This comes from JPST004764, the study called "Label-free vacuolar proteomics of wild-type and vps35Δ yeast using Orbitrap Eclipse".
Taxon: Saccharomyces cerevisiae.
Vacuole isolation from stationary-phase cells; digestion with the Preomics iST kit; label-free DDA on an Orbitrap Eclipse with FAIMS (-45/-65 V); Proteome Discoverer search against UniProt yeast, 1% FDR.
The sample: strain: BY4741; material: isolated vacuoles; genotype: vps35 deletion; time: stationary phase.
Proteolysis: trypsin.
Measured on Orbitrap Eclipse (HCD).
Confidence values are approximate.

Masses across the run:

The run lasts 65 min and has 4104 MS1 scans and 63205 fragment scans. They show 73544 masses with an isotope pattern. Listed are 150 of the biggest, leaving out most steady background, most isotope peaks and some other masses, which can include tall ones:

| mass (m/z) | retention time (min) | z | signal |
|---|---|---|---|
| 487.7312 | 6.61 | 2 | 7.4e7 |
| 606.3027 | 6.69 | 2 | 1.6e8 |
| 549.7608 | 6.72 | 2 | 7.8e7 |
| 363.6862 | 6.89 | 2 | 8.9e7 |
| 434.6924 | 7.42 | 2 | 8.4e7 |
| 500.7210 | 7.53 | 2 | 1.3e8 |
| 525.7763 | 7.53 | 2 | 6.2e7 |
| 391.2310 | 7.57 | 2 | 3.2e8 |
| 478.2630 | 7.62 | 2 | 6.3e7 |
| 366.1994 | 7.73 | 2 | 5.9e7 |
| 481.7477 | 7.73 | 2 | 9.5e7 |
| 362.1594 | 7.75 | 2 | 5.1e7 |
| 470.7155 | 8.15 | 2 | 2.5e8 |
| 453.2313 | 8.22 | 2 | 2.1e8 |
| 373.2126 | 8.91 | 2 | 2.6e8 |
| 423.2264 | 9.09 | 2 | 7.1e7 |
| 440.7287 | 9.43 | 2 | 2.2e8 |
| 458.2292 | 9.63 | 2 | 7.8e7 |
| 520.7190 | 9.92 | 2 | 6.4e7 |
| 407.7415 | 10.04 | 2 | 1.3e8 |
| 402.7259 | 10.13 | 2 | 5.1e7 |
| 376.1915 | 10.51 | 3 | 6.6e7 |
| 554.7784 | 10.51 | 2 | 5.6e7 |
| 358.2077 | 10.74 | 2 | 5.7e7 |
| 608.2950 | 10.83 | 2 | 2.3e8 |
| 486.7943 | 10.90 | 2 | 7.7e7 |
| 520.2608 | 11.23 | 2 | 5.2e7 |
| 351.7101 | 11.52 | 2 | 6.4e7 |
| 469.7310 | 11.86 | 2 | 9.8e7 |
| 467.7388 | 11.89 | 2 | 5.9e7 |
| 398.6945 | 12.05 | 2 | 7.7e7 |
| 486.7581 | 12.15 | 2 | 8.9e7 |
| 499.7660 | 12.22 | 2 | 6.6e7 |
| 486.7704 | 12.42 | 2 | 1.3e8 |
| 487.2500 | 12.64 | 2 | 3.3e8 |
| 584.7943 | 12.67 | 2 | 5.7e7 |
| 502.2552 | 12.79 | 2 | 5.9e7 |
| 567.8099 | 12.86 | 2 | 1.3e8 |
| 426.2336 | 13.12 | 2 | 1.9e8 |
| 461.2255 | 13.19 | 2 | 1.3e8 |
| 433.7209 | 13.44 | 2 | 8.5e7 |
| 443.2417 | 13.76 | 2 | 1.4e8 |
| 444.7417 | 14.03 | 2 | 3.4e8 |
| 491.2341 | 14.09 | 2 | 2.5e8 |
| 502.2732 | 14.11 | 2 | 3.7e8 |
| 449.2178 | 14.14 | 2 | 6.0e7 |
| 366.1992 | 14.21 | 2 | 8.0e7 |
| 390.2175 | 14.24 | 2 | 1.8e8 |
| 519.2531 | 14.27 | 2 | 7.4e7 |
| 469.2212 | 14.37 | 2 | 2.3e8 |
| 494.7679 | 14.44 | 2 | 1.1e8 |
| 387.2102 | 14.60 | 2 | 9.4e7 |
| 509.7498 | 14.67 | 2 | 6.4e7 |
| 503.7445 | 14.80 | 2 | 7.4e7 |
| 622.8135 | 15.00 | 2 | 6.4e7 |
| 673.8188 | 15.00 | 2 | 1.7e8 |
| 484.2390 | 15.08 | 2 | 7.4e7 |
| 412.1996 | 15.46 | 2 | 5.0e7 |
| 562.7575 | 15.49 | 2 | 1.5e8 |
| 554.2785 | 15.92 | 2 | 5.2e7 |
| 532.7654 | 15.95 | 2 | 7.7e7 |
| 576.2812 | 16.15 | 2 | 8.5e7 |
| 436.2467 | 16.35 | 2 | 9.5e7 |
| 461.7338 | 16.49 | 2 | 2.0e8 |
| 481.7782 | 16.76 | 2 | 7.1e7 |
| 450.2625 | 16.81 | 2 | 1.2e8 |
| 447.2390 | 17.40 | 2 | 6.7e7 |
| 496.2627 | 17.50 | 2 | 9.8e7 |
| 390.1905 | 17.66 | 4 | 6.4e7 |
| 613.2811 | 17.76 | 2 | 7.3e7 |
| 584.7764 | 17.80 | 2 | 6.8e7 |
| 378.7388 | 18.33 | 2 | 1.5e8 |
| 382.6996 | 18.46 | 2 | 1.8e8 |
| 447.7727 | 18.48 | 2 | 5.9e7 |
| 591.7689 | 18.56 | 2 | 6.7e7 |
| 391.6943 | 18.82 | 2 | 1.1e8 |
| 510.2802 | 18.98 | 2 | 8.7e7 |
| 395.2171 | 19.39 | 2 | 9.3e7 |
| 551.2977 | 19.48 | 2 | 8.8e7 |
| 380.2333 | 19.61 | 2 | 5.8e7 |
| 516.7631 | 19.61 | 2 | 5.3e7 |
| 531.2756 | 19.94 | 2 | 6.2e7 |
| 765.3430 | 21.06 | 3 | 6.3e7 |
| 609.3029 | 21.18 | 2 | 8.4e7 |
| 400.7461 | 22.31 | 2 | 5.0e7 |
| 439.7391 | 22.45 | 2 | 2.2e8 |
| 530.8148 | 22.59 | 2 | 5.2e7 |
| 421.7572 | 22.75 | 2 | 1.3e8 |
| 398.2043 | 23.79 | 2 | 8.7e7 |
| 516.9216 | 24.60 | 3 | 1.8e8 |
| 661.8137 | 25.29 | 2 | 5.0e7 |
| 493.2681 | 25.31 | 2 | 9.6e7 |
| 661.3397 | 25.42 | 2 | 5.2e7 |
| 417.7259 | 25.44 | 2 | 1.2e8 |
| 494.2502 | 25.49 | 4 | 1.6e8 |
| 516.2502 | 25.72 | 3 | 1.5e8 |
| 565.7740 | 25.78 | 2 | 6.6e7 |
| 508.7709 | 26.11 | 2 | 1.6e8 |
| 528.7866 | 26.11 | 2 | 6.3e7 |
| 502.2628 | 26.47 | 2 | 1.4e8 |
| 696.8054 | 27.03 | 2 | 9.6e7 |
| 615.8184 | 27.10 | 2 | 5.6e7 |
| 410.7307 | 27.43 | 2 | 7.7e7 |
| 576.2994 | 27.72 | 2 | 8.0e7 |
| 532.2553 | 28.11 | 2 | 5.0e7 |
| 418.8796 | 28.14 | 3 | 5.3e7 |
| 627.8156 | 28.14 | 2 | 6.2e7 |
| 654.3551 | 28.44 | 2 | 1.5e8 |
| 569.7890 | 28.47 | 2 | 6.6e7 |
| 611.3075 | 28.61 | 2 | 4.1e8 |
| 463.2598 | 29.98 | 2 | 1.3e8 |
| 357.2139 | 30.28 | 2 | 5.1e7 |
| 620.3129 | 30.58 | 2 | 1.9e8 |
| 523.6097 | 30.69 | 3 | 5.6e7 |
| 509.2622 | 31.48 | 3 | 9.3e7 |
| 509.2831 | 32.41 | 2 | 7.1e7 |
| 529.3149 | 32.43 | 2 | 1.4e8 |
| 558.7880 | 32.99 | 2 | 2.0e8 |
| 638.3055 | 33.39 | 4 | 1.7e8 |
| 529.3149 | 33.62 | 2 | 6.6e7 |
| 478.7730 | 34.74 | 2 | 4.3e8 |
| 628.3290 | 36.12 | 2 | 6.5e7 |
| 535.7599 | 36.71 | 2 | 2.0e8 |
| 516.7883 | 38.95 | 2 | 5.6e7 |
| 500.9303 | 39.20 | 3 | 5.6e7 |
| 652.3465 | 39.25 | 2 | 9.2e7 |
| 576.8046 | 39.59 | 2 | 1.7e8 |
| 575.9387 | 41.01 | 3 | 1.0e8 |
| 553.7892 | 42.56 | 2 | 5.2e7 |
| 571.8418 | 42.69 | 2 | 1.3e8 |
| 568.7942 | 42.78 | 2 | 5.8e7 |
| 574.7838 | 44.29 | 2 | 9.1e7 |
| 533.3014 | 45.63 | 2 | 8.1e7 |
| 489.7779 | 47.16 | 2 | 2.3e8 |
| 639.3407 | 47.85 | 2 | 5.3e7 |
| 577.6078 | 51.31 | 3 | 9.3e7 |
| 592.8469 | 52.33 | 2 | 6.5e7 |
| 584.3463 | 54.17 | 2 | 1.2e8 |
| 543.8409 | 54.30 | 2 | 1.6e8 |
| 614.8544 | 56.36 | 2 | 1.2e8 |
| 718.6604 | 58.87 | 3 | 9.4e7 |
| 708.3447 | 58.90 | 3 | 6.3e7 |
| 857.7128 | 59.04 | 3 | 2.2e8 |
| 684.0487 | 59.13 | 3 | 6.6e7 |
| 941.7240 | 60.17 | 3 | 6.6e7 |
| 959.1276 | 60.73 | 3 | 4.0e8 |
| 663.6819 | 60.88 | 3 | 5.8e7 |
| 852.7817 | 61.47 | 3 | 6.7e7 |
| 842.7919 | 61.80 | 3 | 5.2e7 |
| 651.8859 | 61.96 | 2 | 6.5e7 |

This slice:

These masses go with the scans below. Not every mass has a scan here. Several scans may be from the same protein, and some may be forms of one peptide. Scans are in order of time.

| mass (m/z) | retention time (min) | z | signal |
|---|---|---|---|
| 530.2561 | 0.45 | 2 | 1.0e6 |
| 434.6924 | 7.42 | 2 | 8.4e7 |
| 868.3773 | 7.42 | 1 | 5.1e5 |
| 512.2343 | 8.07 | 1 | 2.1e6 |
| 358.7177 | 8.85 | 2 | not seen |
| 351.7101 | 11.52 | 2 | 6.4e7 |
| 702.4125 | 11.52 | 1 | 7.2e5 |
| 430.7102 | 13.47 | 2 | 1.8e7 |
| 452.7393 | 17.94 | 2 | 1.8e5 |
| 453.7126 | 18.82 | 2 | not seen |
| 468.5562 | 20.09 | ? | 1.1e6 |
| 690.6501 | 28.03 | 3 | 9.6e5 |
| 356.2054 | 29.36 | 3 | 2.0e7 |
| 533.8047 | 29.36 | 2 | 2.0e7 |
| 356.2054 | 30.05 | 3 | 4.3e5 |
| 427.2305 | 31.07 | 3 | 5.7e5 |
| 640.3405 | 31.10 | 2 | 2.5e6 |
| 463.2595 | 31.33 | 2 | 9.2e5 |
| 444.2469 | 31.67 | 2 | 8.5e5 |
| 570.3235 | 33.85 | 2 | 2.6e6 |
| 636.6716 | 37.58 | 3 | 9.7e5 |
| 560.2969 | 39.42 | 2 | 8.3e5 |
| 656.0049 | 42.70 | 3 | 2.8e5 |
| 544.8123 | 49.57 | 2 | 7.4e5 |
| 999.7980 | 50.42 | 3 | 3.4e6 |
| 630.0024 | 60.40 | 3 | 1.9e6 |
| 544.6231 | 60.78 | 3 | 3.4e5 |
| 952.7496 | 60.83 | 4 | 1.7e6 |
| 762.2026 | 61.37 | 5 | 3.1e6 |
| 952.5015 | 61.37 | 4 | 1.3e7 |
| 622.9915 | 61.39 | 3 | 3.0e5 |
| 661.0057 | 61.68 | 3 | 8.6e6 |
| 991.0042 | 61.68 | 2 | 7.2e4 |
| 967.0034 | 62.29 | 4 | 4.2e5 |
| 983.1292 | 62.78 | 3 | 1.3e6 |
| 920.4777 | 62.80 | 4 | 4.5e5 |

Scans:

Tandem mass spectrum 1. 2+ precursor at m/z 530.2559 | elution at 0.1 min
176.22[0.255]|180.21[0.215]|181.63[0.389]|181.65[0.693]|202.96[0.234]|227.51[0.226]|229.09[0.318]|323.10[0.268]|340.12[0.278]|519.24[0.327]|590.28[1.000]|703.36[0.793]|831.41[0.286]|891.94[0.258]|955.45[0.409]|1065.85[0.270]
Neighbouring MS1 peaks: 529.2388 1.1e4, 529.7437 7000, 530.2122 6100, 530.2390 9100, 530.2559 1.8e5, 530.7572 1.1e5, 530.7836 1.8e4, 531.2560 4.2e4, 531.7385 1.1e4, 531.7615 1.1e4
Shortlist: {"NNQIANEEK": "99%"}
Annotation: 519.24 (y4), 590.28 (y5), 703.36 (y6), 831.41 (y7), 229.09 (b2), 340.12 (b3-NH3)

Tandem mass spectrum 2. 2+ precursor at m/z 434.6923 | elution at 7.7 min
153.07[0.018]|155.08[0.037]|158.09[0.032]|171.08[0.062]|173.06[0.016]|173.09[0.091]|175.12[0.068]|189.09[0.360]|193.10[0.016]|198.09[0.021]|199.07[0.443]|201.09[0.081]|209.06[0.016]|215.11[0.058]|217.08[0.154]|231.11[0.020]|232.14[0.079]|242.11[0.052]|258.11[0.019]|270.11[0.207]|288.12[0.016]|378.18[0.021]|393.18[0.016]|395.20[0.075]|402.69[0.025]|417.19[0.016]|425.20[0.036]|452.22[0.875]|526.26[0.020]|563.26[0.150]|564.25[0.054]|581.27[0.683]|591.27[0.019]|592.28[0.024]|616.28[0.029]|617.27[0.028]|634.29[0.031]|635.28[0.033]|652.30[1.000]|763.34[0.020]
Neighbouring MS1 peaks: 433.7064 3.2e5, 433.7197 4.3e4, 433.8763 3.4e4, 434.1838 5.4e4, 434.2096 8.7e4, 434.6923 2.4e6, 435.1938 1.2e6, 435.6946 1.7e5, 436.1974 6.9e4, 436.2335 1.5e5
Shortlist: {"DTAEGYGR": "99%"}
Annotation: 175.12 (y1), 232.14 (y2), 395.20 (y3), 452.22 (y4), 581.27 (y5), 652.30 (y6), 217.08 (b2), 288.12 (b3), 158.09 (y1-NH3), 215.11 (y2-NH3), 378.18 (y3-NH3), 563.26 (y5-H2O), 634.29 (y6-H2O), 635.28 (y6-NH3), 199.07 (b2-H2O), 270.11 (b3-H2O), 189.09 (a2), 155.08 (TA-H2O internal), 173.09 (TA internal), 201.09 (AE internal), 258.11 (AEG internal)

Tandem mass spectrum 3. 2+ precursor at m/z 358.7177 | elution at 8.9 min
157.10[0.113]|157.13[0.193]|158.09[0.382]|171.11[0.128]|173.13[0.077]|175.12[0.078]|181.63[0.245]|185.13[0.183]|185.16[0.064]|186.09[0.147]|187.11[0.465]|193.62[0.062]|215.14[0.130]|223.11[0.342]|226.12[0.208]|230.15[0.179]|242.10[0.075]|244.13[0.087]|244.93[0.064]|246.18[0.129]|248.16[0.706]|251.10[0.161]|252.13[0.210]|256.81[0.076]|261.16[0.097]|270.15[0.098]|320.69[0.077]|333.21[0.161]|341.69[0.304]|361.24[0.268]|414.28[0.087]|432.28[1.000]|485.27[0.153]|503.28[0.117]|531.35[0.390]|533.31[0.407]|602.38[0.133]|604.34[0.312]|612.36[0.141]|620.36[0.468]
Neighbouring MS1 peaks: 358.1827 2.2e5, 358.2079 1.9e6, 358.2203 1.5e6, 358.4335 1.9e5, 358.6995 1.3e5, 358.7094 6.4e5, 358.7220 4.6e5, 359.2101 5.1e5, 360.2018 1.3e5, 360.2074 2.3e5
Shortlist: {"NAVALTK": "99%"}
Annotation: 248.16 (y2), 361.24 (y3), 432.28 (y4), 531.35 (y5), 186.09 (b2), 230.15 (y2-H2O), 158.09 (a2)

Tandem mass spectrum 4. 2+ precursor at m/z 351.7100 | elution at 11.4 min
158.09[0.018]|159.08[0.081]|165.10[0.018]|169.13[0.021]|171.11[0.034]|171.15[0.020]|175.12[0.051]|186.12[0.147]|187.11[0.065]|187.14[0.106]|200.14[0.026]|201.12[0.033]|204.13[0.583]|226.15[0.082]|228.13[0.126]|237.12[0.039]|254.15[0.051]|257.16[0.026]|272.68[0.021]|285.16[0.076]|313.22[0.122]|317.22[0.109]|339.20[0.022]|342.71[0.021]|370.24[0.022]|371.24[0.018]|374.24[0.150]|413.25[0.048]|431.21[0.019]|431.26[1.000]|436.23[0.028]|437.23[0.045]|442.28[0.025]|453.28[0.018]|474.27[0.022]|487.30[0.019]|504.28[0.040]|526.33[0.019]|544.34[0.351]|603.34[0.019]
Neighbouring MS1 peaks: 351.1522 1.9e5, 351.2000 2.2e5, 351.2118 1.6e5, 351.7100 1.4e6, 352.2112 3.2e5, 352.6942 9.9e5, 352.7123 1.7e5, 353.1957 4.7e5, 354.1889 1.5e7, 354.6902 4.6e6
Shortlist: {"GTIGGIGK": "90%"}
Annotation: 204.13 (y2), 317.22 (y3), 374.24 (y4), 431.26 (y5), 544.34 (y6), 272.68 (y6^2+), 159.08 (b2), 186.12 (y2-H2O), 187.11 (y2-NH3), 254.15 (b3-H2O), 342.71 (p-H2O^2+), 171.11 (IG internal), 228.13 (IGG internal), 285.16 (GGIG internal)

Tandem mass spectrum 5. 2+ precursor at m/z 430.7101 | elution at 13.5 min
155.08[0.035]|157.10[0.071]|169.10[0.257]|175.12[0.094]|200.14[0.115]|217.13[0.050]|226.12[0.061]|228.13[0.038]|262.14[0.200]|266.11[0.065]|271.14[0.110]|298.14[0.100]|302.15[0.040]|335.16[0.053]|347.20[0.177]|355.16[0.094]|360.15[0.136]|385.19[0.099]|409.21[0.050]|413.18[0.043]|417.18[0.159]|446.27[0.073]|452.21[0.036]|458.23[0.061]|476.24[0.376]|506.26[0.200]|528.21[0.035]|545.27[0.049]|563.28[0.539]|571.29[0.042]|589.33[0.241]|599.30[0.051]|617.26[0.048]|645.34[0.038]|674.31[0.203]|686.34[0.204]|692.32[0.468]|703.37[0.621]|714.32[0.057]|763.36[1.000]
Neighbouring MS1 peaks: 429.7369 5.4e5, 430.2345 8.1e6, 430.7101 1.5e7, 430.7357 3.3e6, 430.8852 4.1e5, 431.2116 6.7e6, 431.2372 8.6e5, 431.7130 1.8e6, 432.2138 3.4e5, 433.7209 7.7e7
Shortlist: {"PAEGPFDK": "99%"}
Annotation: 262.14 (y2), 409.21 (y3), 506.26 (y4), 563.28 (y5), 692.32 (y6), 763.36 (y7), 169.10 (b2), 298.14 (b3), 355.16 (b4), 452.21 (b5), 545.27 (y5-H2O), 674.31 (y6-H2O), 155.08 (GP internal), 302.15 (GPF internal), 360.15 (PFD internal), 417.18 (GPFD internal)

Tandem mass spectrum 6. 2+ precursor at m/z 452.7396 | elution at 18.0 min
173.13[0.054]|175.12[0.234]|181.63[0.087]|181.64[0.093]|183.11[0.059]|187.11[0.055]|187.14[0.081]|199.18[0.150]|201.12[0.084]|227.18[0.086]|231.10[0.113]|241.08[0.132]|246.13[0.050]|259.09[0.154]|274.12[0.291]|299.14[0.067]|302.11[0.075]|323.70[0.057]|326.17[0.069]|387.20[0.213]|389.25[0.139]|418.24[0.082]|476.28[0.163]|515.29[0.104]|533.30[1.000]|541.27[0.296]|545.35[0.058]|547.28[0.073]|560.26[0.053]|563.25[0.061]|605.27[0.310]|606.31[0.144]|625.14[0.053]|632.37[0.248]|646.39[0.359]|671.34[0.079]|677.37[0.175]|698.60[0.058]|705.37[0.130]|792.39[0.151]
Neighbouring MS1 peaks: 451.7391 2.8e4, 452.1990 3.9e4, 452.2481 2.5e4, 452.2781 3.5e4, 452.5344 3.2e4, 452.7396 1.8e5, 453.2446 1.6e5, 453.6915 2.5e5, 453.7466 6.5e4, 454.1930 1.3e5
Shortlist: {"EEIGSLTR": "99%"}
Annotation: 175.12 (y1), 389.25 (y3), 476.28 (y4), 533.30 (y5), 646.39 (y6), 323.70 (y6^2+), 259.09 (b2), 515.29 (y5-H2O), 241.08 (b2-H2O), 231.10 (a2), 173.13 (SL-CO internal), 183.11 (SL-H2O internal), 201.12 (SL internal)

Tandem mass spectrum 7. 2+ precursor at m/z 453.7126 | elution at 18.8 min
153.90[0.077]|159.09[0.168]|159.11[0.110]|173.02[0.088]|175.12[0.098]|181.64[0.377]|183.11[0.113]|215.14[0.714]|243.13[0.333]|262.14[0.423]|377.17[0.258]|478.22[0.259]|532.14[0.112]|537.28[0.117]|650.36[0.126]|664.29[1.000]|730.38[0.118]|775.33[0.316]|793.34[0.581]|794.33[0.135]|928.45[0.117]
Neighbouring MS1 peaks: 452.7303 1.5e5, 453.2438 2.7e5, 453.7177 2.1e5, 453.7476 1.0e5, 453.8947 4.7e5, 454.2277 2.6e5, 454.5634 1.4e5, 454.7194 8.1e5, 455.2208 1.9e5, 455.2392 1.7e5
Shortlist: {"IEWTDDK": "99%"}
Annotation: 262.14 (y2), 377.17 (y3), 478.22 (y4), 664.29 (y5), 793.34 (y6), 243.13 (b2), 775.33 (y6-H2O), 215.14 (a2), 159.09 (Imm-W)

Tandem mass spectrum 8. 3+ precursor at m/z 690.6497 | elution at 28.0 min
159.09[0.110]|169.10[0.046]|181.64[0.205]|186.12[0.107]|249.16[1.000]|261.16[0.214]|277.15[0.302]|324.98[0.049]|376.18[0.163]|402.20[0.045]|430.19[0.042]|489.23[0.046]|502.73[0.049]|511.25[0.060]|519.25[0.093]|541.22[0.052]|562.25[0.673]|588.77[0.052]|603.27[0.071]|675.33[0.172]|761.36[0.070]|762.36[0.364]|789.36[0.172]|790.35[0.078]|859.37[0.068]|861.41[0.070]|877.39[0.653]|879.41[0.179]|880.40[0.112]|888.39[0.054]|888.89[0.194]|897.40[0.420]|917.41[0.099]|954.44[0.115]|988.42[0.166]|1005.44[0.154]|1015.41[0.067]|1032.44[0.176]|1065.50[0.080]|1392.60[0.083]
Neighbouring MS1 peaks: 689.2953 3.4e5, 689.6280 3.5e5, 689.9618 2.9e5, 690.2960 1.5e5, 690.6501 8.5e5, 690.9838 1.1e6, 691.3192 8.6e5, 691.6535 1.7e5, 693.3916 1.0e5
Shortlist: {"YLSEK(+57.02)SNWQDSIGEDGGK": "75%"}
Annotation: 261.16 (y3), 376.18 (y4), 562.25 (y6), 675.33 (y7), 762.36 (y8), 877.39 (y9), 1005.44 (y10), 1392.60 (y13), 789.36 (y14^2+), 897.40 (y16^2+), 277.15 (b2), 1065.50 (b8), 186.12 (y2-H2O), 859.37 (y9-H2O), 430.19 (y9-H2O^2+), 988.42 (y10-NH3), 888.39 (y16-H2O^2+), 888.89 (y16-NH3^2+), 861.41 (b7-H2O), 588.77 (b9-NH3^2+), 249.16 (a2), 402.20 (SEK(+57.02) internal), 489.23 (SEK(+57.02)S internal), 159.09 (Imm-W)

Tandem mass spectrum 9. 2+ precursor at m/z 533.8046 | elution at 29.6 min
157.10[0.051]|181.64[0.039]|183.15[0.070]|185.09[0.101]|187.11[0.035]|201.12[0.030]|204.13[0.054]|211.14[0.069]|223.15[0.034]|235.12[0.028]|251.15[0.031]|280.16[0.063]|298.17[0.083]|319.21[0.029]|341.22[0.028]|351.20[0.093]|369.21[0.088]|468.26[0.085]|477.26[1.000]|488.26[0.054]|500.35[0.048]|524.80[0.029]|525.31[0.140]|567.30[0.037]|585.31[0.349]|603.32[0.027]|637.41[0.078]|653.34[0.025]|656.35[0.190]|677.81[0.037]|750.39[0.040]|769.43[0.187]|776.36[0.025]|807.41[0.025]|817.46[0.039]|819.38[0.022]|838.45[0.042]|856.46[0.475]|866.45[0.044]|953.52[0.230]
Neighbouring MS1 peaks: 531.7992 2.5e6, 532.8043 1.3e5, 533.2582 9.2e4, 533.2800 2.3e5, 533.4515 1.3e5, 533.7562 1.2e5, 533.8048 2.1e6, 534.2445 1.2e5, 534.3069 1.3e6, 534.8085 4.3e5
Shortlist: {"IPSLAPHFGK": "99%"}
Annotation: 204.13 (y2), 351.20 (y3), 488.26 (y4), 585.31 (y5), 656.35 (y6), 769.43 (y7), 856.46 (y8), 953.52 (y9), 477.26 (y9^2+), 211.14 (b2), 298.17 (b3), 187.11 (y2-NH3), 838.45 (y8-H2O), 468.26 (y9-H2O^2+), 280.16 (b3-H2O), 183.15 (a2), 524.80 (p-H2O^2+), 157.10 (PS-CO internal), 185.09 (PS internal), 201.12 (SL internal), 235.12 (PH internal), 369.21 (PSLA internal), 603.32 (PSLAPH internal)

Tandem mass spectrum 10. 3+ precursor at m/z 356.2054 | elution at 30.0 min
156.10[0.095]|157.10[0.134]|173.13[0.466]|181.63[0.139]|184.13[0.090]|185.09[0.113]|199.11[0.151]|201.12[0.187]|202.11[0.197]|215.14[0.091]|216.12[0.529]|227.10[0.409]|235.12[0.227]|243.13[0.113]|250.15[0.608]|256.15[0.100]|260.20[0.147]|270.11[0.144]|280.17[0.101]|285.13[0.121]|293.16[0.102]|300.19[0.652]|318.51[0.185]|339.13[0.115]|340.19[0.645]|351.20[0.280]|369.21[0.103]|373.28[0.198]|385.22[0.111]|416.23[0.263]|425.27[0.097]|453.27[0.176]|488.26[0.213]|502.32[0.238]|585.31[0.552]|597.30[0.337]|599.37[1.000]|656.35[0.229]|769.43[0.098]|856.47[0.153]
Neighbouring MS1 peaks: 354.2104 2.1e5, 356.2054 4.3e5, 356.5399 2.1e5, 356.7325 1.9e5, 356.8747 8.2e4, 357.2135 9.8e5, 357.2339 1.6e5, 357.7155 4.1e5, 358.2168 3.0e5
Same neutral mass as scan 9, in a different charge state and at about the same time. The peaks in common include scan 9's y3, y4, y5, y6, y7 and y8.
Shortlist: {"IPSLAPHFGK": "99%"}
Annotation: 351.20 (y3), 488.26 (y4), 585.31 (y5), 293.16 (y5^2+), 656.35 (y6), 769.43 (y7), 385.22 (y7^2+), 856.47 (y8), 318.51 (y9^3+), 280.17 (b3-H2O)

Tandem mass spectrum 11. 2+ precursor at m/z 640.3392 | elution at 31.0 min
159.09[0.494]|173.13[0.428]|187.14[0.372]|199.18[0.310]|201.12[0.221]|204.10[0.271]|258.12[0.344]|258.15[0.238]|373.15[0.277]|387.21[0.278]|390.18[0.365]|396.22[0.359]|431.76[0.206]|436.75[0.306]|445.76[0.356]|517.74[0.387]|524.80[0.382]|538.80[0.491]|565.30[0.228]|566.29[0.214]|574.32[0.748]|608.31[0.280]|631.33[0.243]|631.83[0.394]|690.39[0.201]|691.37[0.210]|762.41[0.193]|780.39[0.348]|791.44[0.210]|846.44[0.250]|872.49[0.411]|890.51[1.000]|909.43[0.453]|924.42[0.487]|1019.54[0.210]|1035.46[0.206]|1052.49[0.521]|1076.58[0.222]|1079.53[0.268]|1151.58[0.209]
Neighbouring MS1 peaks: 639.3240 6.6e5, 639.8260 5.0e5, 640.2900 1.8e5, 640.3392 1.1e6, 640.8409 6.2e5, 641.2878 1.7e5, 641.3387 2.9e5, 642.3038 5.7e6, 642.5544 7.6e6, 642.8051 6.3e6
Shortlist: {"KPVDLHTVWAN": "98%"}
Annotation: 204.10 (y2), 390.18 (y3), 1151.58 (y10), 690.39 (b6), 791.44 (b7), 396.22 (b7^2+), 890.51 (b8), 445.76 (b8^2+), 1076.58 (b9), 538.80 (b9^2+), 574.32 (b10^2+), 373.15 (y3-NH3), 387.21 (b7-H2O^2+), 872.49 (b8-H2O), 436.75 (b8-H2O^2+), 631.33 (p-H2O^2+), 631.83 (p-NH3^2+), 173.13 (TV-CO internal), 201.12 (TV internal), 258.12 (WA internal), 159.09 (Imm-W)

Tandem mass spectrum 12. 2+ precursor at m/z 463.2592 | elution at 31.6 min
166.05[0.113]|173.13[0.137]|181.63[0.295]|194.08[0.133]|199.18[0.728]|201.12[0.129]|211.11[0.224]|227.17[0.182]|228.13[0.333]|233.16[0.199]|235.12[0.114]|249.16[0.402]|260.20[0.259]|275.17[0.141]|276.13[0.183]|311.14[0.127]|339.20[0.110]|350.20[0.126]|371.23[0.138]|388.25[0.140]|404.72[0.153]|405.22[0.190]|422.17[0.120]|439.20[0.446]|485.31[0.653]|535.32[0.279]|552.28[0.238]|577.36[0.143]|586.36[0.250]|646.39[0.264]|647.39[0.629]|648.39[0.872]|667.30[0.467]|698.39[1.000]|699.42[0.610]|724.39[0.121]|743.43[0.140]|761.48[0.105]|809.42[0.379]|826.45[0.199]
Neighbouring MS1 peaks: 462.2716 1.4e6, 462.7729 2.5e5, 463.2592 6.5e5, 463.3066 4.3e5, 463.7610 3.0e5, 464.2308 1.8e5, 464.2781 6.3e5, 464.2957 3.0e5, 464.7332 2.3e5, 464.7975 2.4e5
Shortlist: {"VQYFQIK": "99%"}
Annotation: 260.20 (y2), 388.25 (y3), 535.32 (y4), 698.39 (y5), 826.45 (y6), 228.13 (b2), 371.23 (y3-NH3), 809.42 (y6-NH3), 405.22 (y6-NH3^2+), 211.11 (b2-NH3), 439.20 (QYF internal), 552.28 (YFQI internal)

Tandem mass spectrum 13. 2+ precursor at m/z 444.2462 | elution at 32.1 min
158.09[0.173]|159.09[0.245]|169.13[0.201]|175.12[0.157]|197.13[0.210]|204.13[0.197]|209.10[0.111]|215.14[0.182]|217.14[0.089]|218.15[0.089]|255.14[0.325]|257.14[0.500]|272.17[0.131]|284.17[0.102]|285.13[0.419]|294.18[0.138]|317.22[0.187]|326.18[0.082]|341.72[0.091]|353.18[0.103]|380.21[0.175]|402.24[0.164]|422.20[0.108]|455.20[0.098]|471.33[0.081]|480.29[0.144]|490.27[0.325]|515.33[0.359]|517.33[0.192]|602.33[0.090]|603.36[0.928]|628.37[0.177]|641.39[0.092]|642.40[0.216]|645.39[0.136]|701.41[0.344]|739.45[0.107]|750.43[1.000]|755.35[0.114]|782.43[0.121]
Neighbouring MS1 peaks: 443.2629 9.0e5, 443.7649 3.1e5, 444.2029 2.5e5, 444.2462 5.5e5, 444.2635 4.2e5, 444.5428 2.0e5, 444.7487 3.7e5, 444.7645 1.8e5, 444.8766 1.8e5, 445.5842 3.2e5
Shortlist: {"HFLFAPR": "99%"}
Annotation: 175.12 (y1), 272.17 (y2), 490.27 (y4), 603.36 (y5), 750.43 (y6), 285.13 (b2), 158.09 (y1-NH3), 255.14 (y2-NH3), 326.18 (y3-NH3), 380.21 (b3-H2O), 257.14 (a2)

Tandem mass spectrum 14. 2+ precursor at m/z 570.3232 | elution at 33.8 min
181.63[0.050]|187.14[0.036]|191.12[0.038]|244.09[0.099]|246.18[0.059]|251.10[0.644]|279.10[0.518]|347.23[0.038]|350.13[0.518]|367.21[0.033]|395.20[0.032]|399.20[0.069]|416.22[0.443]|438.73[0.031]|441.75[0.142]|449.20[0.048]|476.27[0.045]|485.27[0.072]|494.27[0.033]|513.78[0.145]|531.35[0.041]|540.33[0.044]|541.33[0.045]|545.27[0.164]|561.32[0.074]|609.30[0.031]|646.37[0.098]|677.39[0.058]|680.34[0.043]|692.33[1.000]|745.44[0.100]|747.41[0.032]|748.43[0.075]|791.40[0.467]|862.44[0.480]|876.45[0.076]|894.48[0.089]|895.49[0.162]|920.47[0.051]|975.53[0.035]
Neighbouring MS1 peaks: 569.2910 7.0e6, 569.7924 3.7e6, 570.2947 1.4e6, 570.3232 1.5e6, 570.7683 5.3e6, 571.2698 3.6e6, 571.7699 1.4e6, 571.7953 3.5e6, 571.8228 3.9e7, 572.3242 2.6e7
Shortlist: {"IGSHVDALTVK": "99%"}
Annotation: 246.18 (y2), 347.23 (y3), 531.35 (y5), 646.37 (y6), 745.44 (y7), 441.75 (y8^2+), 485.27 (y9^2+), 513.78 (y10^2+), 395.20 (b4), 494.27 (b5), 609.30 (b6), 680.34 (b7), 894.48 (b9), 476.27 (b5-H2O), 876.45 (b9-H2O), 438.73 (b9-H2O^2+), 975.53 (b10-H2O), 367.21 (a4), 561.32 (p-H2O^2+)

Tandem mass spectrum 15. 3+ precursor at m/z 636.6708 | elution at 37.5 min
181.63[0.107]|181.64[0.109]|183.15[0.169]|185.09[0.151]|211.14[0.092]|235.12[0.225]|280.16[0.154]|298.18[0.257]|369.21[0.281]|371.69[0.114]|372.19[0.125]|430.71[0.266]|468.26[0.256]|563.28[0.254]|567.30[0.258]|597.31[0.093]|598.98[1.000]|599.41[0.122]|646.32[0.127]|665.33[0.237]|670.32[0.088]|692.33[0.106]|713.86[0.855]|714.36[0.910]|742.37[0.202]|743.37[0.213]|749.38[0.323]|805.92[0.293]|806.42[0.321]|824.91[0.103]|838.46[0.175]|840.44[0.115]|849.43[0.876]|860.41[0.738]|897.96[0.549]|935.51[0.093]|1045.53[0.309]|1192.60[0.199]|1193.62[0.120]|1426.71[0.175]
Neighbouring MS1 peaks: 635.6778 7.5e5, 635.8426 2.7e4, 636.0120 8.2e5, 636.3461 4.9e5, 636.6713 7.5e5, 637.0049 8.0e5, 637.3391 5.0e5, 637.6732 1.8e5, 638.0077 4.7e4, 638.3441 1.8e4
Relative to scan 9, the neutral mass is about 841.40 Da heavier. The peaks in common include scan 9's b2 and b3. Moved by the same mass, divided by the ion's charge: that scan's y2 to 1045.53 (y10 here), y3 to 1192.60 (y11 here), y5 to 1426.71 (y13 here), y9^2+ to 897.96 (y17^2+ here).
Shortlist: {"IPSLAPHFGKPAEGPFDK": "99%"}
Annotation: 563.28 (y5), 692.33 (y6), 860.41 (y8), 430.71 (y8^2+), 1045.53 (y10), 1192.60 (y11), 665.33 (y12^2+), 1426.71 (y13), 713.86 (y13^2+), 749.38 (y14^2+), 805.92 (y15^2+), 849.43 (y16^2+), 897.96 (y17^2+), 598.98 (y17^3+), 211.14 (b2), 298.18 (b3), 840.44 (y16-H2O^2+), 280.16 (b3-H2O), 183.15 (a2), 185.09 (PS internal), 235.12 (PH internal), 369.21 (PSLA internal), 567.30 (PHFGK internal), 714.36 (y13^2+ iso1), 806.42 (y15^2+ iso1)

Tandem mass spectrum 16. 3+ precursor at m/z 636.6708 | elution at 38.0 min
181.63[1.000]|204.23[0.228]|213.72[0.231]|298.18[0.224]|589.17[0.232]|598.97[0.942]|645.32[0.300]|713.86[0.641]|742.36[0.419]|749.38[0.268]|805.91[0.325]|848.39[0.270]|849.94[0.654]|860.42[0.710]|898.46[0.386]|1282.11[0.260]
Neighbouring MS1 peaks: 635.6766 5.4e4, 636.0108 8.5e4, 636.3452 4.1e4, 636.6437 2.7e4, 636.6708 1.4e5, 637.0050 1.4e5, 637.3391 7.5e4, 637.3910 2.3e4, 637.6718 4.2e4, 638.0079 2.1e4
Same precursor as scan 15 and at about the same time. Shared peaks include scan 15's b3, y8, y13^2+, y14^2+ and y15^2+.
Shortlist: {"IPSLAPHFGKPAEGPFDK": "60%"}
Annotation: 860.42 (y8), 713.86 (y13^2+), 749.38 (y14^2+), 805.91 (y15^2+), 298.18 (b3)

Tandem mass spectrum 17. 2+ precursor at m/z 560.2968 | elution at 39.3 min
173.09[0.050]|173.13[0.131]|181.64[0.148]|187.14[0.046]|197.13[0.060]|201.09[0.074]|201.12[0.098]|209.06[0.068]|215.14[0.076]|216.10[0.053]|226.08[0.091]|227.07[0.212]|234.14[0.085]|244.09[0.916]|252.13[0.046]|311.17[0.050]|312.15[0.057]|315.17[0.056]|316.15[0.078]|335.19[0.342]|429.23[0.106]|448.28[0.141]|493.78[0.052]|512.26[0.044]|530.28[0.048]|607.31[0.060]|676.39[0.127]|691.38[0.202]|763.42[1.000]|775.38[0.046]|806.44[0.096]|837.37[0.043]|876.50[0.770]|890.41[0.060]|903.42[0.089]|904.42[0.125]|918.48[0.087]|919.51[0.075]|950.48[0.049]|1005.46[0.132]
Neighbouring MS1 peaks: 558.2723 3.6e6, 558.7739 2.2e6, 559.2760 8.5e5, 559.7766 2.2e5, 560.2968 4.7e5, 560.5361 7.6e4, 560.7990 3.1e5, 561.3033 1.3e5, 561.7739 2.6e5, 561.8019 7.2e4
Shortlist: {"DQISDLITSK": "99%"}
Annotation: 234.14 (y2), 335.19 (y3), 448.28 (y4), 676.39 (y6), 763.42 (y7), 876.50 (y8), 244.09 (b2), 493.78 (y9-H2O^2+), 226.08 (b2-H2O), 227.07 (b2-NH3), 216.10 (a2), 173.13 (IS-CO internal), 187.14 (IT-CO internal), 197.13 (IT-H2O internal), 201.12 (IS internal), 215.14 (IT internal), 316.15 (ISD internal), 429.23 (ISDL internal)

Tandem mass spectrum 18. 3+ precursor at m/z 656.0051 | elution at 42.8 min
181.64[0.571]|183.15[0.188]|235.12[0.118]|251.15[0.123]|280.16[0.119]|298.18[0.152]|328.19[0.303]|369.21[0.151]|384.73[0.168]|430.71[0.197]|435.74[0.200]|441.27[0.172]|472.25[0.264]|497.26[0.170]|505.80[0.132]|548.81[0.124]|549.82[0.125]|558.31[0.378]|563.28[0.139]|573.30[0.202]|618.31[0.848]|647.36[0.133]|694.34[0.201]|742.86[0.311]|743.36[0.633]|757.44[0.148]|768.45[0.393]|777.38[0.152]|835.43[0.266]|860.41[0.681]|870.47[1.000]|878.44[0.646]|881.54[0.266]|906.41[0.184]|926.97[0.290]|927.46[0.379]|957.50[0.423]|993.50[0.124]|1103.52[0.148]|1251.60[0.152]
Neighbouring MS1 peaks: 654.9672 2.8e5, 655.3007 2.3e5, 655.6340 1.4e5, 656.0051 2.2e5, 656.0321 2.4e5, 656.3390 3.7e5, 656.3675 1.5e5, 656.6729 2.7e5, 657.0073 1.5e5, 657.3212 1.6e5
Shortlist: {"IPSLAPHFGK(+58.01)PAEGPFDK": "40%"}
Annotation: 563.28 (y5), 860.41 (y8), 430.71 (y8^2+), 694.34 (y12^2+), 742.86 (y13^2+), 878.44 (y16^2+), 926.97 (y17^2+), 618.31 (y17^3+), 298.18 (b3), 280.16 (b3-H2O), 183.15 (a2), 369.21 (PSLA internal), 927.46 (y17^2+ iso1)

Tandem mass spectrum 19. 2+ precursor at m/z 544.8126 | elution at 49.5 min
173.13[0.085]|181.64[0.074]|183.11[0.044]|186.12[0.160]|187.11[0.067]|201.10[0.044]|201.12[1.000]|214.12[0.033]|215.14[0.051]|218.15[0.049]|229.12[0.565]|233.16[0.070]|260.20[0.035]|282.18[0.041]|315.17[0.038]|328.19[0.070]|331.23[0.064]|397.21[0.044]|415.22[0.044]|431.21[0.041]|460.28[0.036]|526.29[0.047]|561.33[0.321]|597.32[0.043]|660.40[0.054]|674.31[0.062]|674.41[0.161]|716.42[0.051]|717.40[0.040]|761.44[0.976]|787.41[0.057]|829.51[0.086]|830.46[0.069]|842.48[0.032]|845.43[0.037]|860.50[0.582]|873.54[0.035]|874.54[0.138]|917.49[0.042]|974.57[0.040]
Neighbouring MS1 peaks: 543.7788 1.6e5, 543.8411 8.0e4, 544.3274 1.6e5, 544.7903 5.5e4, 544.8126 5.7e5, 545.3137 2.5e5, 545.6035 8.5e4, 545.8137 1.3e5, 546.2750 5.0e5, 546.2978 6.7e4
Shortlist: {"DLVSITELAK": "99%"}
Annotation: 218.15 (y2), 331.23 (y3), 460.28 (y4), 561.33 (y5), 674.41 (y6), 761.44 (y7), 860.50 (y8), 229.12 (b2), 328.19 (b3), 415.22 (b4), 397.21 (b4-H2O), 201.12 (a2), 187.11 (VS internal), 215.14 (IT internal), 431.21 (SITE internal)

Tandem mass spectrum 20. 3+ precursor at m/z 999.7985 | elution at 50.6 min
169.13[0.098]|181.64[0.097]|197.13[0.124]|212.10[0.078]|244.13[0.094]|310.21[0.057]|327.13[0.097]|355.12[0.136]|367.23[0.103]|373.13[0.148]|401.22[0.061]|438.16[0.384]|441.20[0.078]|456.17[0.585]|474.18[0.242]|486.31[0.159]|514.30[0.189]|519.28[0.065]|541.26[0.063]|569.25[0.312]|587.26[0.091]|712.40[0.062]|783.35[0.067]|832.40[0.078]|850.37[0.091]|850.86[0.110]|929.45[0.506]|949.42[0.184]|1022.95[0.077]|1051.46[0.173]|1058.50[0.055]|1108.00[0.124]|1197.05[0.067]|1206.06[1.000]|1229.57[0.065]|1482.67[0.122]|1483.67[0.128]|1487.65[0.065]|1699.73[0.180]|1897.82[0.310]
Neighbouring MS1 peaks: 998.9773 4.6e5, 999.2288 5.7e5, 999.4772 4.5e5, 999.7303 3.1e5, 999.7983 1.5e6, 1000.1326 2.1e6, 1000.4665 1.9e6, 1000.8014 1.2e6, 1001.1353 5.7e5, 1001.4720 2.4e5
Shortlist: {"EDQTIPVIGFPTPDEEGNEPPTDDEKK": "99%"}
Annotation: 519.28 (y4), 832.40 (y7), 929.45 (y8), 1058.50 (y9), 1229.57 (y11), 1487.65 (y13), 1699.73 (y15), 850.37 (y15^2+), 1897.82 (y17), 949.42 (y17^2+), 1022.95 (y18^2+), 1051.46 (y19^2+), 1108.00 (y20^2+), 1206.06 (y22^2+), 373.13 (b3), 474.18 (b4), 587.26 (b5), 1197.05 (y22-H2O^2+), 355.12 (b3-H2O), 456.17 (b4-H2O), 569.25 (b5-H2O), 169.13 (PV-CO internal), 197.13 (PV internal), 310.21 (IPV internal), 367.23 (PVIG internal), 514.30 (PVIGF internal), 850.86 (y15^2+ iso1)

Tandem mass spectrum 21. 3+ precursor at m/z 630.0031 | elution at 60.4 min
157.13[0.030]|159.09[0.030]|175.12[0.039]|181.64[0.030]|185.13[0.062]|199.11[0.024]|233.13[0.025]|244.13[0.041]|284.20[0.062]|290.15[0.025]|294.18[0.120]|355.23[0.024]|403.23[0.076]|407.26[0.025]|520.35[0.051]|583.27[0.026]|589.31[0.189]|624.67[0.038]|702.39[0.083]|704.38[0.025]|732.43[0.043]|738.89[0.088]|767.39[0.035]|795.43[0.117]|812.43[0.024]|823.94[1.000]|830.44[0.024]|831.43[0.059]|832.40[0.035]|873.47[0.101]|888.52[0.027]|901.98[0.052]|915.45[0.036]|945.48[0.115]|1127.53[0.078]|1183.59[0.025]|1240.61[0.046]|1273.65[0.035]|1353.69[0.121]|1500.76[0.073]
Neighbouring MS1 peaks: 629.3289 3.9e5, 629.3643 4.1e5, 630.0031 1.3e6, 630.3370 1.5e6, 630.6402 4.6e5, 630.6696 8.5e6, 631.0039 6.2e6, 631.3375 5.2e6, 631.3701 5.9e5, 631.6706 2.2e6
Shortlist: {"IAVAPYGGTLNELWLDR": "99%"}
Annotation: 175.12 (y1), 290.15 (y2), 403.23 (y3), 589.31 (y4), 702.39 (y5), 831.43 (y6), 945.48 (y7), 1273.65 (y11), 767.39 (y13^2+), 185.13 (b2), 284.20 (b3), 355.23 (b4), 830.44 (b9), 812.43 (b9-H2O), 157.13 (a2), 159.09 (Imm-W)

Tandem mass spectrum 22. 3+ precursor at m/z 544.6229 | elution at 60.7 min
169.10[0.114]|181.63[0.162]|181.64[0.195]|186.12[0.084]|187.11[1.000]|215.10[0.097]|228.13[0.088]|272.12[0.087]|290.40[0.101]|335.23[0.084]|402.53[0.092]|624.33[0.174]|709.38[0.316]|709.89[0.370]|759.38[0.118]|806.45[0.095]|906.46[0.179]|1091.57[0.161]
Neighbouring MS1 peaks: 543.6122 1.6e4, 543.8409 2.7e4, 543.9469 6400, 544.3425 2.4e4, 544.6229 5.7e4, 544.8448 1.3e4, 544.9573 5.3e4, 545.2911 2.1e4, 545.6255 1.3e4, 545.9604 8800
Shortlist: {"DVGLGVK(+57.02)FFNGFFK": "40%"}
Annotation: 759.38 (y6), 906.46 (y7), 1091.57 (y8), 624.33 (y10^2+), 709.38 (y12^2+), 215.10 (b2), 272.12 (b3), 187.11 (a2), 228.13 (GLG internal), 709.89 (y12^2+ iso1)

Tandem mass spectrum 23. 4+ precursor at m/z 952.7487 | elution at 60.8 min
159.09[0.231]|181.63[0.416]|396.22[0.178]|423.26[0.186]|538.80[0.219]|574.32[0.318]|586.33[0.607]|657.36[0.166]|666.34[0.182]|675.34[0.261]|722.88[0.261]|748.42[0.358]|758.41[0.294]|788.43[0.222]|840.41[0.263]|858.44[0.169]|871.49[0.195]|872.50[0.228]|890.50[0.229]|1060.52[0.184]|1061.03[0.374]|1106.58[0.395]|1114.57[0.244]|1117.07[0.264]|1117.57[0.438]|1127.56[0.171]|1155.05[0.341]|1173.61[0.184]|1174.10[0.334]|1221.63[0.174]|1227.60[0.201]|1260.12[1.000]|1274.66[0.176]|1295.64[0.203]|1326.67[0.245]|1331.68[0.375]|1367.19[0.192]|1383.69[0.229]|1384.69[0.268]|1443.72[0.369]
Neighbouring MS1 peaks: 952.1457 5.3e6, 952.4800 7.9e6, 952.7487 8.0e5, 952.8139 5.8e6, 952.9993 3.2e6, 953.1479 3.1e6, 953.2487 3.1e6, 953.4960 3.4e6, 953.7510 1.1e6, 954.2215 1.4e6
Compared with scan 11, this peptide measures about 2528.30 Da heavier. Shared peaks include that scan's b7^2+, b8, b9^2+ and b10^2+.
Shortlist: {"KPVDLHTVWAN(+0.98)SIILSADVNHLYNPNFPEVYLK": "85%"}
Annotation: 423.26 (y3), 748.42 (y6), 1106.58 (y9), 1383.69 (y11), 1060.52 (y18^2+), 1117.07 (y19^2+), 1173.61 (y20^2+), 396.22 (b7^2+), 890.50 (b8), 538.80 (b9^2+), 574.32 (b10^2+), 675.34 (b12^2+), 788.43 (b14^2+), 1221.63 (y21-NH3^2+), 872.50 (b8-H2O), 1331.68 (b12-H2O), 666.34 (b12-H2O^2+), 722.88 (b13-H2O^2+), 159.09 (Imm-W), 1061.03 (y18^2+ iso1), 1117.57 (y19^2+ iso1), 1174.10 (y20^2+ iso1), 1384.69 (y11 iso1)

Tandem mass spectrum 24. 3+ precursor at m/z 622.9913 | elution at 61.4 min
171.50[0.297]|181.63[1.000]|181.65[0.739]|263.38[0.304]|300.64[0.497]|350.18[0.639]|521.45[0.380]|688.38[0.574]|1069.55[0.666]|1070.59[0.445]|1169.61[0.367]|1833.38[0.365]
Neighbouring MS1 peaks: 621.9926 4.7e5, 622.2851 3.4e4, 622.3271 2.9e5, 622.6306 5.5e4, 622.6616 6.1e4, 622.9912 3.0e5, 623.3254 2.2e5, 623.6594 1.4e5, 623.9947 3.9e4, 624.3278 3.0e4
Shortlist: {"PTTYHVVSFFAELLDK": "80%"}
Annotation: 688.38 (y6), 1069.55 (y9), 300.64 (b5^2+), 350.18 (b6^2+)

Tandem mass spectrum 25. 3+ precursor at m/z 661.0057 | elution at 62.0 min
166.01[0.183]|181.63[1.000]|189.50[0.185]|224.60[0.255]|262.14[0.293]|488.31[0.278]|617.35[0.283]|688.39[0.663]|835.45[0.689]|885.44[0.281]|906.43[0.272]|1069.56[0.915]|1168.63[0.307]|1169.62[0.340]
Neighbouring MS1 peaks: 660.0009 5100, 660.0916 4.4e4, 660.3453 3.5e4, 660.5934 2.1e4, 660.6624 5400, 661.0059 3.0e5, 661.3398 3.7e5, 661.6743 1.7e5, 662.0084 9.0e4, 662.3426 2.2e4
Shortlist: {"NPTTYHVVSFFAELLDK": "99%"}
Annotation: 262.14 (y2), 488.31 (y4), 617.35 (y5), 688.39 (y6), 835.45 (y7), 1069.56 (y9), 1168.63 (y10), 885.44 (y15^2+), 1169.62 (y10 iso1)

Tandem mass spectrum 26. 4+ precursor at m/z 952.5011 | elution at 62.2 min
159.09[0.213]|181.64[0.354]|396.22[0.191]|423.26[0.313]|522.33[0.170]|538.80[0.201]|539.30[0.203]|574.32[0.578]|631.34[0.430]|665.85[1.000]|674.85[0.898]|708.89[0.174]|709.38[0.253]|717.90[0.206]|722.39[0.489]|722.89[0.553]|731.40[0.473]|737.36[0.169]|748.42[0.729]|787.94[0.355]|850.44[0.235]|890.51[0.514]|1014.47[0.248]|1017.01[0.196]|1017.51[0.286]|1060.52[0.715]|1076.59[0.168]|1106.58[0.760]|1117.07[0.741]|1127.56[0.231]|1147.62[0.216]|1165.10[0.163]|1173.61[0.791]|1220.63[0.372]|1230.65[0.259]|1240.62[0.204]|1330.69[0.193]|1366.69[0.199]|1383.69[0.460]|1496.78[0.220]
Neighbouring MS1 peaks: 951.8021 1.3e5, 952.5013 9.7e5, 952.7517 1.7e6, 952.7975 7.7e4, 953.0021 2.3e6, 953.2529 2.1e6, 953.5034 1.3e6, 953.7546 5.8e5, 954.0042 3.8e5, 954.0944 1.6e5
Relative to scan 23, the neutral mass is about 0.99 Da lighter. Recurring here: that scan's b10^2+, y3, y6, y9, y11, y18^2+, y19^2+ and y20^2+. Moved by the same mass, divided by the ion's charge: scan 23's b12^2+ to 674.85, b14^2+ to 787.94.
Shortlist: {"KPVDLHTVWANSIILSADVNHLYNPNFPEVYLK": "99%"}
Annotation: 423.26 (y3), 522.33 (y4), 748.42 (y6), 1106.58 (y9), 1220.63 (y10), 1383.69 (y11), 1496.78 (y12), 1017.01 (y17^2+), 1060.52 (y18^2+), 1117.07 (y19^2+), 1173.61 (y20^2+), 1330.69 (y23^2+), 396.22 (b7^2+), 890.51 (b8), 1076.59 (b9), 538.80 (b9^2+), 1147.62 (b10), 574.32 (b10^2+), 631.34 (b11^2+), 674.85 (b12^2+), 731.40 (b13^2+), 787.94 (b14^2+), 1165.10 (y20-NH3^2+), 665.85 (b12-H2O^2+), 722.39 (b13-H2O^2+), 722.89 (b13-NH3^2+), 159.09 (Imm-W), 539.30 (b9^2+ iso1), 1017.51 (y17^2+ iso1)

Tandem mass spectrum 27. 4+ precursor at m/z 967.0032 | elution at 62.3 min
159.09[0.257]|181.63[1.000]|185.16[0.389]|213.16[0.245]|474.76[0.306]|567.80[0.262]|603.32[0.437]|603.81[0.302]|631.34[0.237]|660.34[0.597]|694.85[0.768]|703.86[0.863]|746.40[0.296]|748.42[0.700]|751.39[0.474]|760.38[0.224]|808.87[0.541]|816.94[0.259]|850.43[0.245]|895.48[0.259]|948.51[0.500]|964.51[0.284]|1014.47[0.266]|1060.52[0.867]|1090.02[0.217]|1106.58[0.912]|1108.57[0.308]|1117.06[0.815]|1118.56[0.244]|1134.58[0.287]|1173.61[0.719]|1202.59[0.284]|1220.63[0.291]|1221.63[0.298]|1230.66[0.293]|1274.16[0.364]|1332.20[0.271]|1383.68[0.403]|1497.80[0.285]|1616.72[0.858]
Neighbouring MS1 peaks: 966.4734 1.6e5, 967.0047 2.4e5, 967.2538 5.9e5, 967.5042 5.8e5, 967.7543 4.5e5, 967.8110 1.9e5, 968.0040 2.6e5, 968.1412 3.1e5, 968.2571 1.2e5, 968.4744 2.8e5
Shortlist: {"K(+58.01)PVDLHTVWANSIILSADVNHLYNPNFPEVYLK": "35%"}
Annotation: 748.42 (y6), 895.48 (y7), 1106.58 (y9), 1220.63 (y10), 1383.68 (y11), 1060.52 (y18^2+), 1117.06 (y19^2+), 1173.61 (y20^2+), 948.51 (b8), 474.76 (b8^2+), 1134.58 (b9), 567.80 (b9^2+), 603.32 (b10^2+), 660.34 (b11^2+), 703.86 (b12^2+), 816.94 (b14^2+), 1202.59 (b31^3+), 1108.57 (y19-NH3^2+), 1221.63 (y21-NH3^2+), 694.85 (b12-H2O^2+), 751.39 (b13-H2O^2+), 159.09 (Imm-W)

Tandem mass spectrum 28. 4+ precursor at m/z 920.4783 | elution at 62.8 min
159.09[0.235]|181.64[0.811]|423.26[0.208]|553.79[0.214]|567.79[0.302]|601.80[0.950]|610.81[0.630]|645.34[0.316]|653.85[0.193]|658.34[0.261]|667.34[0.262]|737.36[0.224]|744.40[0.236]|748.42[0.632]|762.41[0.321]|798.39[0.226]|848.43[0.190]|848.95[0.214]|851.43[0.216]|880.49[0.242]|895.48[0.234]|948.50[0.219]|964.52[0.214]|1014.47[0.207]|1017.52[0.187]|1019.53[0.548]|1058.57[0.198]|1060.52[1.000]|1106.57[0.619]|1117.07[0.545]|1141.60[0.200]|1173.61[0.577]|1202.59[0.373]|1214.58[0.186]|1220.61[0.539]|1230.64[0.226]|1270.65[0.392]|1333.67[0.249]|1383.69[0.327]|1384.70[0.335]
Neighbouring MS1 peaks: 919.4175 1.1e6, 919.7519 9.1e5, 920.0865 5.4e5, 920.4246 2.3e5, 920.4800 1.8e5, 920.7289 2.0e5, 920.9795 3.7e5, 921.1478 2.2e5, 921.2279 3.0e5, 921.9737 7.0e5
Relative to scan 26, this peptide measures about 128.09 Da lighter. Shared peaks include that scan's y3, y6, y9, y11, y18^2+, y19^2+ and y20^2+. Shifted by that mass, divided by the ion's charge: scan 26's b8 to 762.41 (b7 here), b9 to 948.50 (b8 here), b10 to 1019.53 (b9 here), b12^2+ to 610.81 (b11^2+ here), b13^2+ to 667.34 (b12^2+ here).
Shortlist: {"PVDLHTVWANSIILSADVNHLYNPNFPEVYLK": "90%"}
Annotation: 423.26 (y3), 748.42 (y6), 895.48 (y7), 1106.57 (y9), 553.79 (y9^2+), 1383.69 (y11), 1060.52 (y18^2+), 1117.07 (y19^2+), 1173.61 (y20^2+), 762.41 (b7), 948.50 (b8), 1019.53 (b9), 1220.61 (b11), 610.81 (b11^2+), 1333.67 (b12), 667.34 (b12^2+), 645.34 (b6-H2O), 744.40 (b7-H2O), 1202.59 (b11-H2O), 601.80 (b11-H2O^2+), 658.34 (b12-H2O^2+), 159.09 (Imm-W), 1384.70 (y11 iso1)

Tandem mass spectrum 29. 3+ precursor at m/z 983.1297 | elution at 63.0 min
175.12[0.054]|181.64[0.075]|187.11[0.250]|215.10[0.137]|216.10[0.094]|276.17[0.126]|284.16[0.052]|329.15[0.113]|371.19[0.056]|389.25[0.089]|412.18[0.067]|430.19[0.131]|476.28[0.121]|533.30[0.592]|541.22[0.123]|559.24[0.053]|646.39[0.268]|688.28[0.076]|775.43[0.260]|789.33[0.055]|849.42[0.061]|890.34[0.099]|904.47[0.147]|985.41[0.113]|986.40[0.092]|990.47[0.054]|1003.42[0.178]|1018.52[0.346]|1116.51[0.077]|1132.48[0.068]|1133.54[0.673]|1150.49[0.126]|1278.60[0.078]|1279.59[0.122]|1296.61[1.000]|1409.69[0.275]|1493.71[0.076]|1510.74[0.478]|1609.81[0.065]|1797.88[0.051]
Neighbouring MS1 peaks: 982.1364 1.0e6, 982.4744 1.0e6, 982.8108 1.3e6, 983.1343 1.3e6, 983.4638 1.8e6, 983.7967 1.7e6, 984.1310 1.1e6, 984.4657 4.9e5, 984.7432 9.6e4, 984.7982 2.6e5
Against scan 6, the neutral mass is about 2042.90 Da heavier. The peaks in common include scan 6's y1, y3, y4, y5 and y6.
Shortlist: {"DVNTEESDLFSTVTLYDNEEIGSLTR": "99%"}
Annotation: 175.12 (y1), 276.17 (y2), 389.25 (y3), 476.28 (y4), 533.30 (y5), 646.39 (y6), 775.43 (y7), 904.47 (y8), 1018.52 (y9), 1133.54 (y10), 1296.61 (y11), 1409.69 (y12), 1510.74 (y13), 1609.81 (y14), 1797.88 (y16), 215.10 (b2), 329.15 (b3), 430.19 (b4), 559.24 (b5), 688.28 (b6), 890.34 (b8), 1003.42 (b9), 1150.49 (b10), 1116.51 (y10-NH3), 1278.60 (y11-H2O), 1279.59 (y11-NH3), 1493.71 (y13-NH3), 412.18 (b4-H2O), 541.22 (b5-H2O), 985.41 (b9-H2O), 986.40 (b9-NH3), 1132.48 (b10-H2O), 187.11 (a2), 216.10 (NT internal)

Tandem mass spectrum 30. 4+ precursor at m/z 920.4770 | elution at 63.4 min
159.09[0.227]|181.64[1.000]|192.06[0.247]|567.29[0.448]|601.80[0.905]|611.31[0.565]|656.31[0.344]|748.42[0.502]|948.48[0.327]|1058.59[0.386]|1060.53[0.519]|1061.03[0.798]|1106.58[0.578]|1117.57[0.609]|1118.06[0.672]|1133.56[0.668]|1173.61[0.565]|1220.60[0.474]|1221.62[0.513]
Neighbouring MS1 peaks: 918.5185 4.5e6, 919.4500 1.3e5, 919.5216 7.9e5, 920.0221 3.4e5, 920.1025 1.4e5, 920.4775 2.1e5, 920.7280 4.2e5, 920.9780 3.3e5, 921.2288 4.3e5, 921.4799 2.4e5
The same precursor as scan 28. Shared peaks include scan 28's b11, y6, y9, y18^2+ and y20^2+.
Shortlist: {"PVDLHTVWANSIILSADVNHLYNPNFPEVYLK": "60%"}
Annotation: 748.42 (y6), 1106.58 (y9), 1060.53 (y18^2+), 1173.61 (y20^2+), 948.48 (b8), 1133.56 (b10), 567.29 (b10^2+), 1220.60 (b11), 601.80 (b11-H2O^2+), 1221.62 (b22-NH3^2+), 159.09 (Imm-W), 1061.03 (y18^2+ iso1)

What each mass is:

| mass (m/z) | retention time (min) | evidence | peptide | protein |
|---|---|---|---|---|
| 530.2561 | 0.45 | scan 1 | NNQIANEEK | APE1 |
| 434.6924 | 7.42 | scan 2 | DTAEGYGR | APE1 |
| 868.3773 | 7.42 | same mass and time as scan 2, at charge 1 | DTAEGYGR | APE1 |
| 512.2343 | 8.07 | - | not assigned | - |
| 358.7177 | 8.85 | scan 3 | NAVALTK | LAS17 |
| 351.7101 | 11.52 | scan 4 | GTIGGIGK | APE1 |
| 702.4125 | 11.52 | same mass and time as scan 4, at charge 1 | GTIGGIGK | APE1 |
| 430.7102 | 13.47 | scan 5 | PAEGPFDK | APE1 |
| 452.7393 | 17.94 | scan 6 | EEIGSLTR | APE1 |
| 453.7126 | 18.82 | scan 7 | IEWTDDK | BNA4 |
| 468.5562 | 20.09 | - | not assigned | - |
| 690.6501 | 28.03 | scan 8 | YLSEK(+57.02)SNWQDSIGEDGGK (uncertain) | APE1, if the peptide is right |
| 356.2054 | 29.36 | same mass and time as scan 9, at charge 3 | IPSLAPHFGK | APE1 |
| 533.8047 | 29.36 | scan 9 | IPSLAPHFGK | APE1 |
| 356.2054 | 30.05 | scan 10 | IPSLAPHFGK | APE1 |
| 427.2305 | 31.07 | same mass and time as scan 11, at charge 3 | KPVDLHTVWAN | APE1 |
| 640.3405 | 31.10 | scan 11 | KPVDLHTVWAN | APE1 |
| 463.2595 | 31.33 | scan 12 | VQYFQIK | APE1 |
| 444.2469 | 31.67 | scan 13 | HFLFAPR | APE1 |
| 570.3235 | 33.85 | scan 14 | IGSHVDALTVK | APE1 |
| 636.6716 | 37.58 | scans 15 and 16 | IPSLAPHFGKPAEGPFDK | APE1 |
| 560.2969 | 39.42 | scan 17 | DQISDLITSK | BNA4 |
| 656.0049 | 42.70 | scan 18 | IPSLAPHFGK(+58.01)PAEGPFDK (only a guess) | APE1, if the peptide is right |
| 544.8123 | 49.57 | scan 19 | DLVSITELAK | BNA4 |
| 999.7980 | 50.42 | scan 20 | EDQTIPVIGFPTPDEEGNEPPTDDEKK | APE1 |
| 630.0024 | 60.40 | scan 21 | IAVAPYGGTLNELWLDR | APE1 |
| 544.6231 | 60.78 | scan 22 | DVGLGVK(+57.02)FFNGFFK (only a guess) | APE1, if the peptide is right |
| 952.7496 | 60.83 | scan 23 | KPVDLHTVWAN(+0.98)SIILSADVNHLYNPNFPEVYLK | APE1 |
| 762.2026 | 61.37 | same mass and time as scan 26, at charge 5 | KPVDLHTVWANSIILSADVNHLYNPNFPEVYLK | APE1 |
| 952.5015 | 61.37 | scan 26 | KPVDLHTVWANSIILSADVNHLYNPNFPEVYLK | APE1 |
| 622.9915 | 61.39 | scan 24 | PTTYHVVSFFAELLDK (uncertain) | APE1, if the peptide is right |
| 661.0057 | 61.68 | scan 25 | NPTTYHVVSFFAELLDK | APE1 |
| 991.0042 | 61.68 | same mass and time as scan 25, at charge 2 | NPTTYHVVSFFAELLDK | APE1 |
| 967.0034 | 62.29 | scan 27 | K(+58.01)PVDLHTVWANSIILSADVNHLYNPNFPEVYLK (only a guess) | APE1, if the peptide is right |
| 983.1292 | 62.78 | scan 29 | DVNTEESDLFSTVTLYDNEEIGSLTR | APE1 |
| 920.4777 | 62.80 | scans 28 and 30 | PVDLHTVWANSIILSADVNHLYNPNFPEVYLK | APE1 |

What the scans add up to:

- Scans 1, 2, 4, 5, 6, 9, 10, 11, 12, 13, 14, 15, 20, 21, 23, 25, 26, 28 and 29: 17 peptides of Vacuolar aminopeptidase 1 (APE1, P14904). These scans cover residues 25-33, 63-79, 129-139, 147-171, 204-248, 287-301, 321-346, 368-400 and 441-447 of its 514 residues. Scans 8, 16, 18, 22, 24, 27 and 30 may belong here too.
- Scans 7, 17 and 19: 3 peptides of Kynurenine 3-monooxygenase (BNA4, P38169). These scans cover residues 136-142, 250-259 and 362-371 of its 460 residues.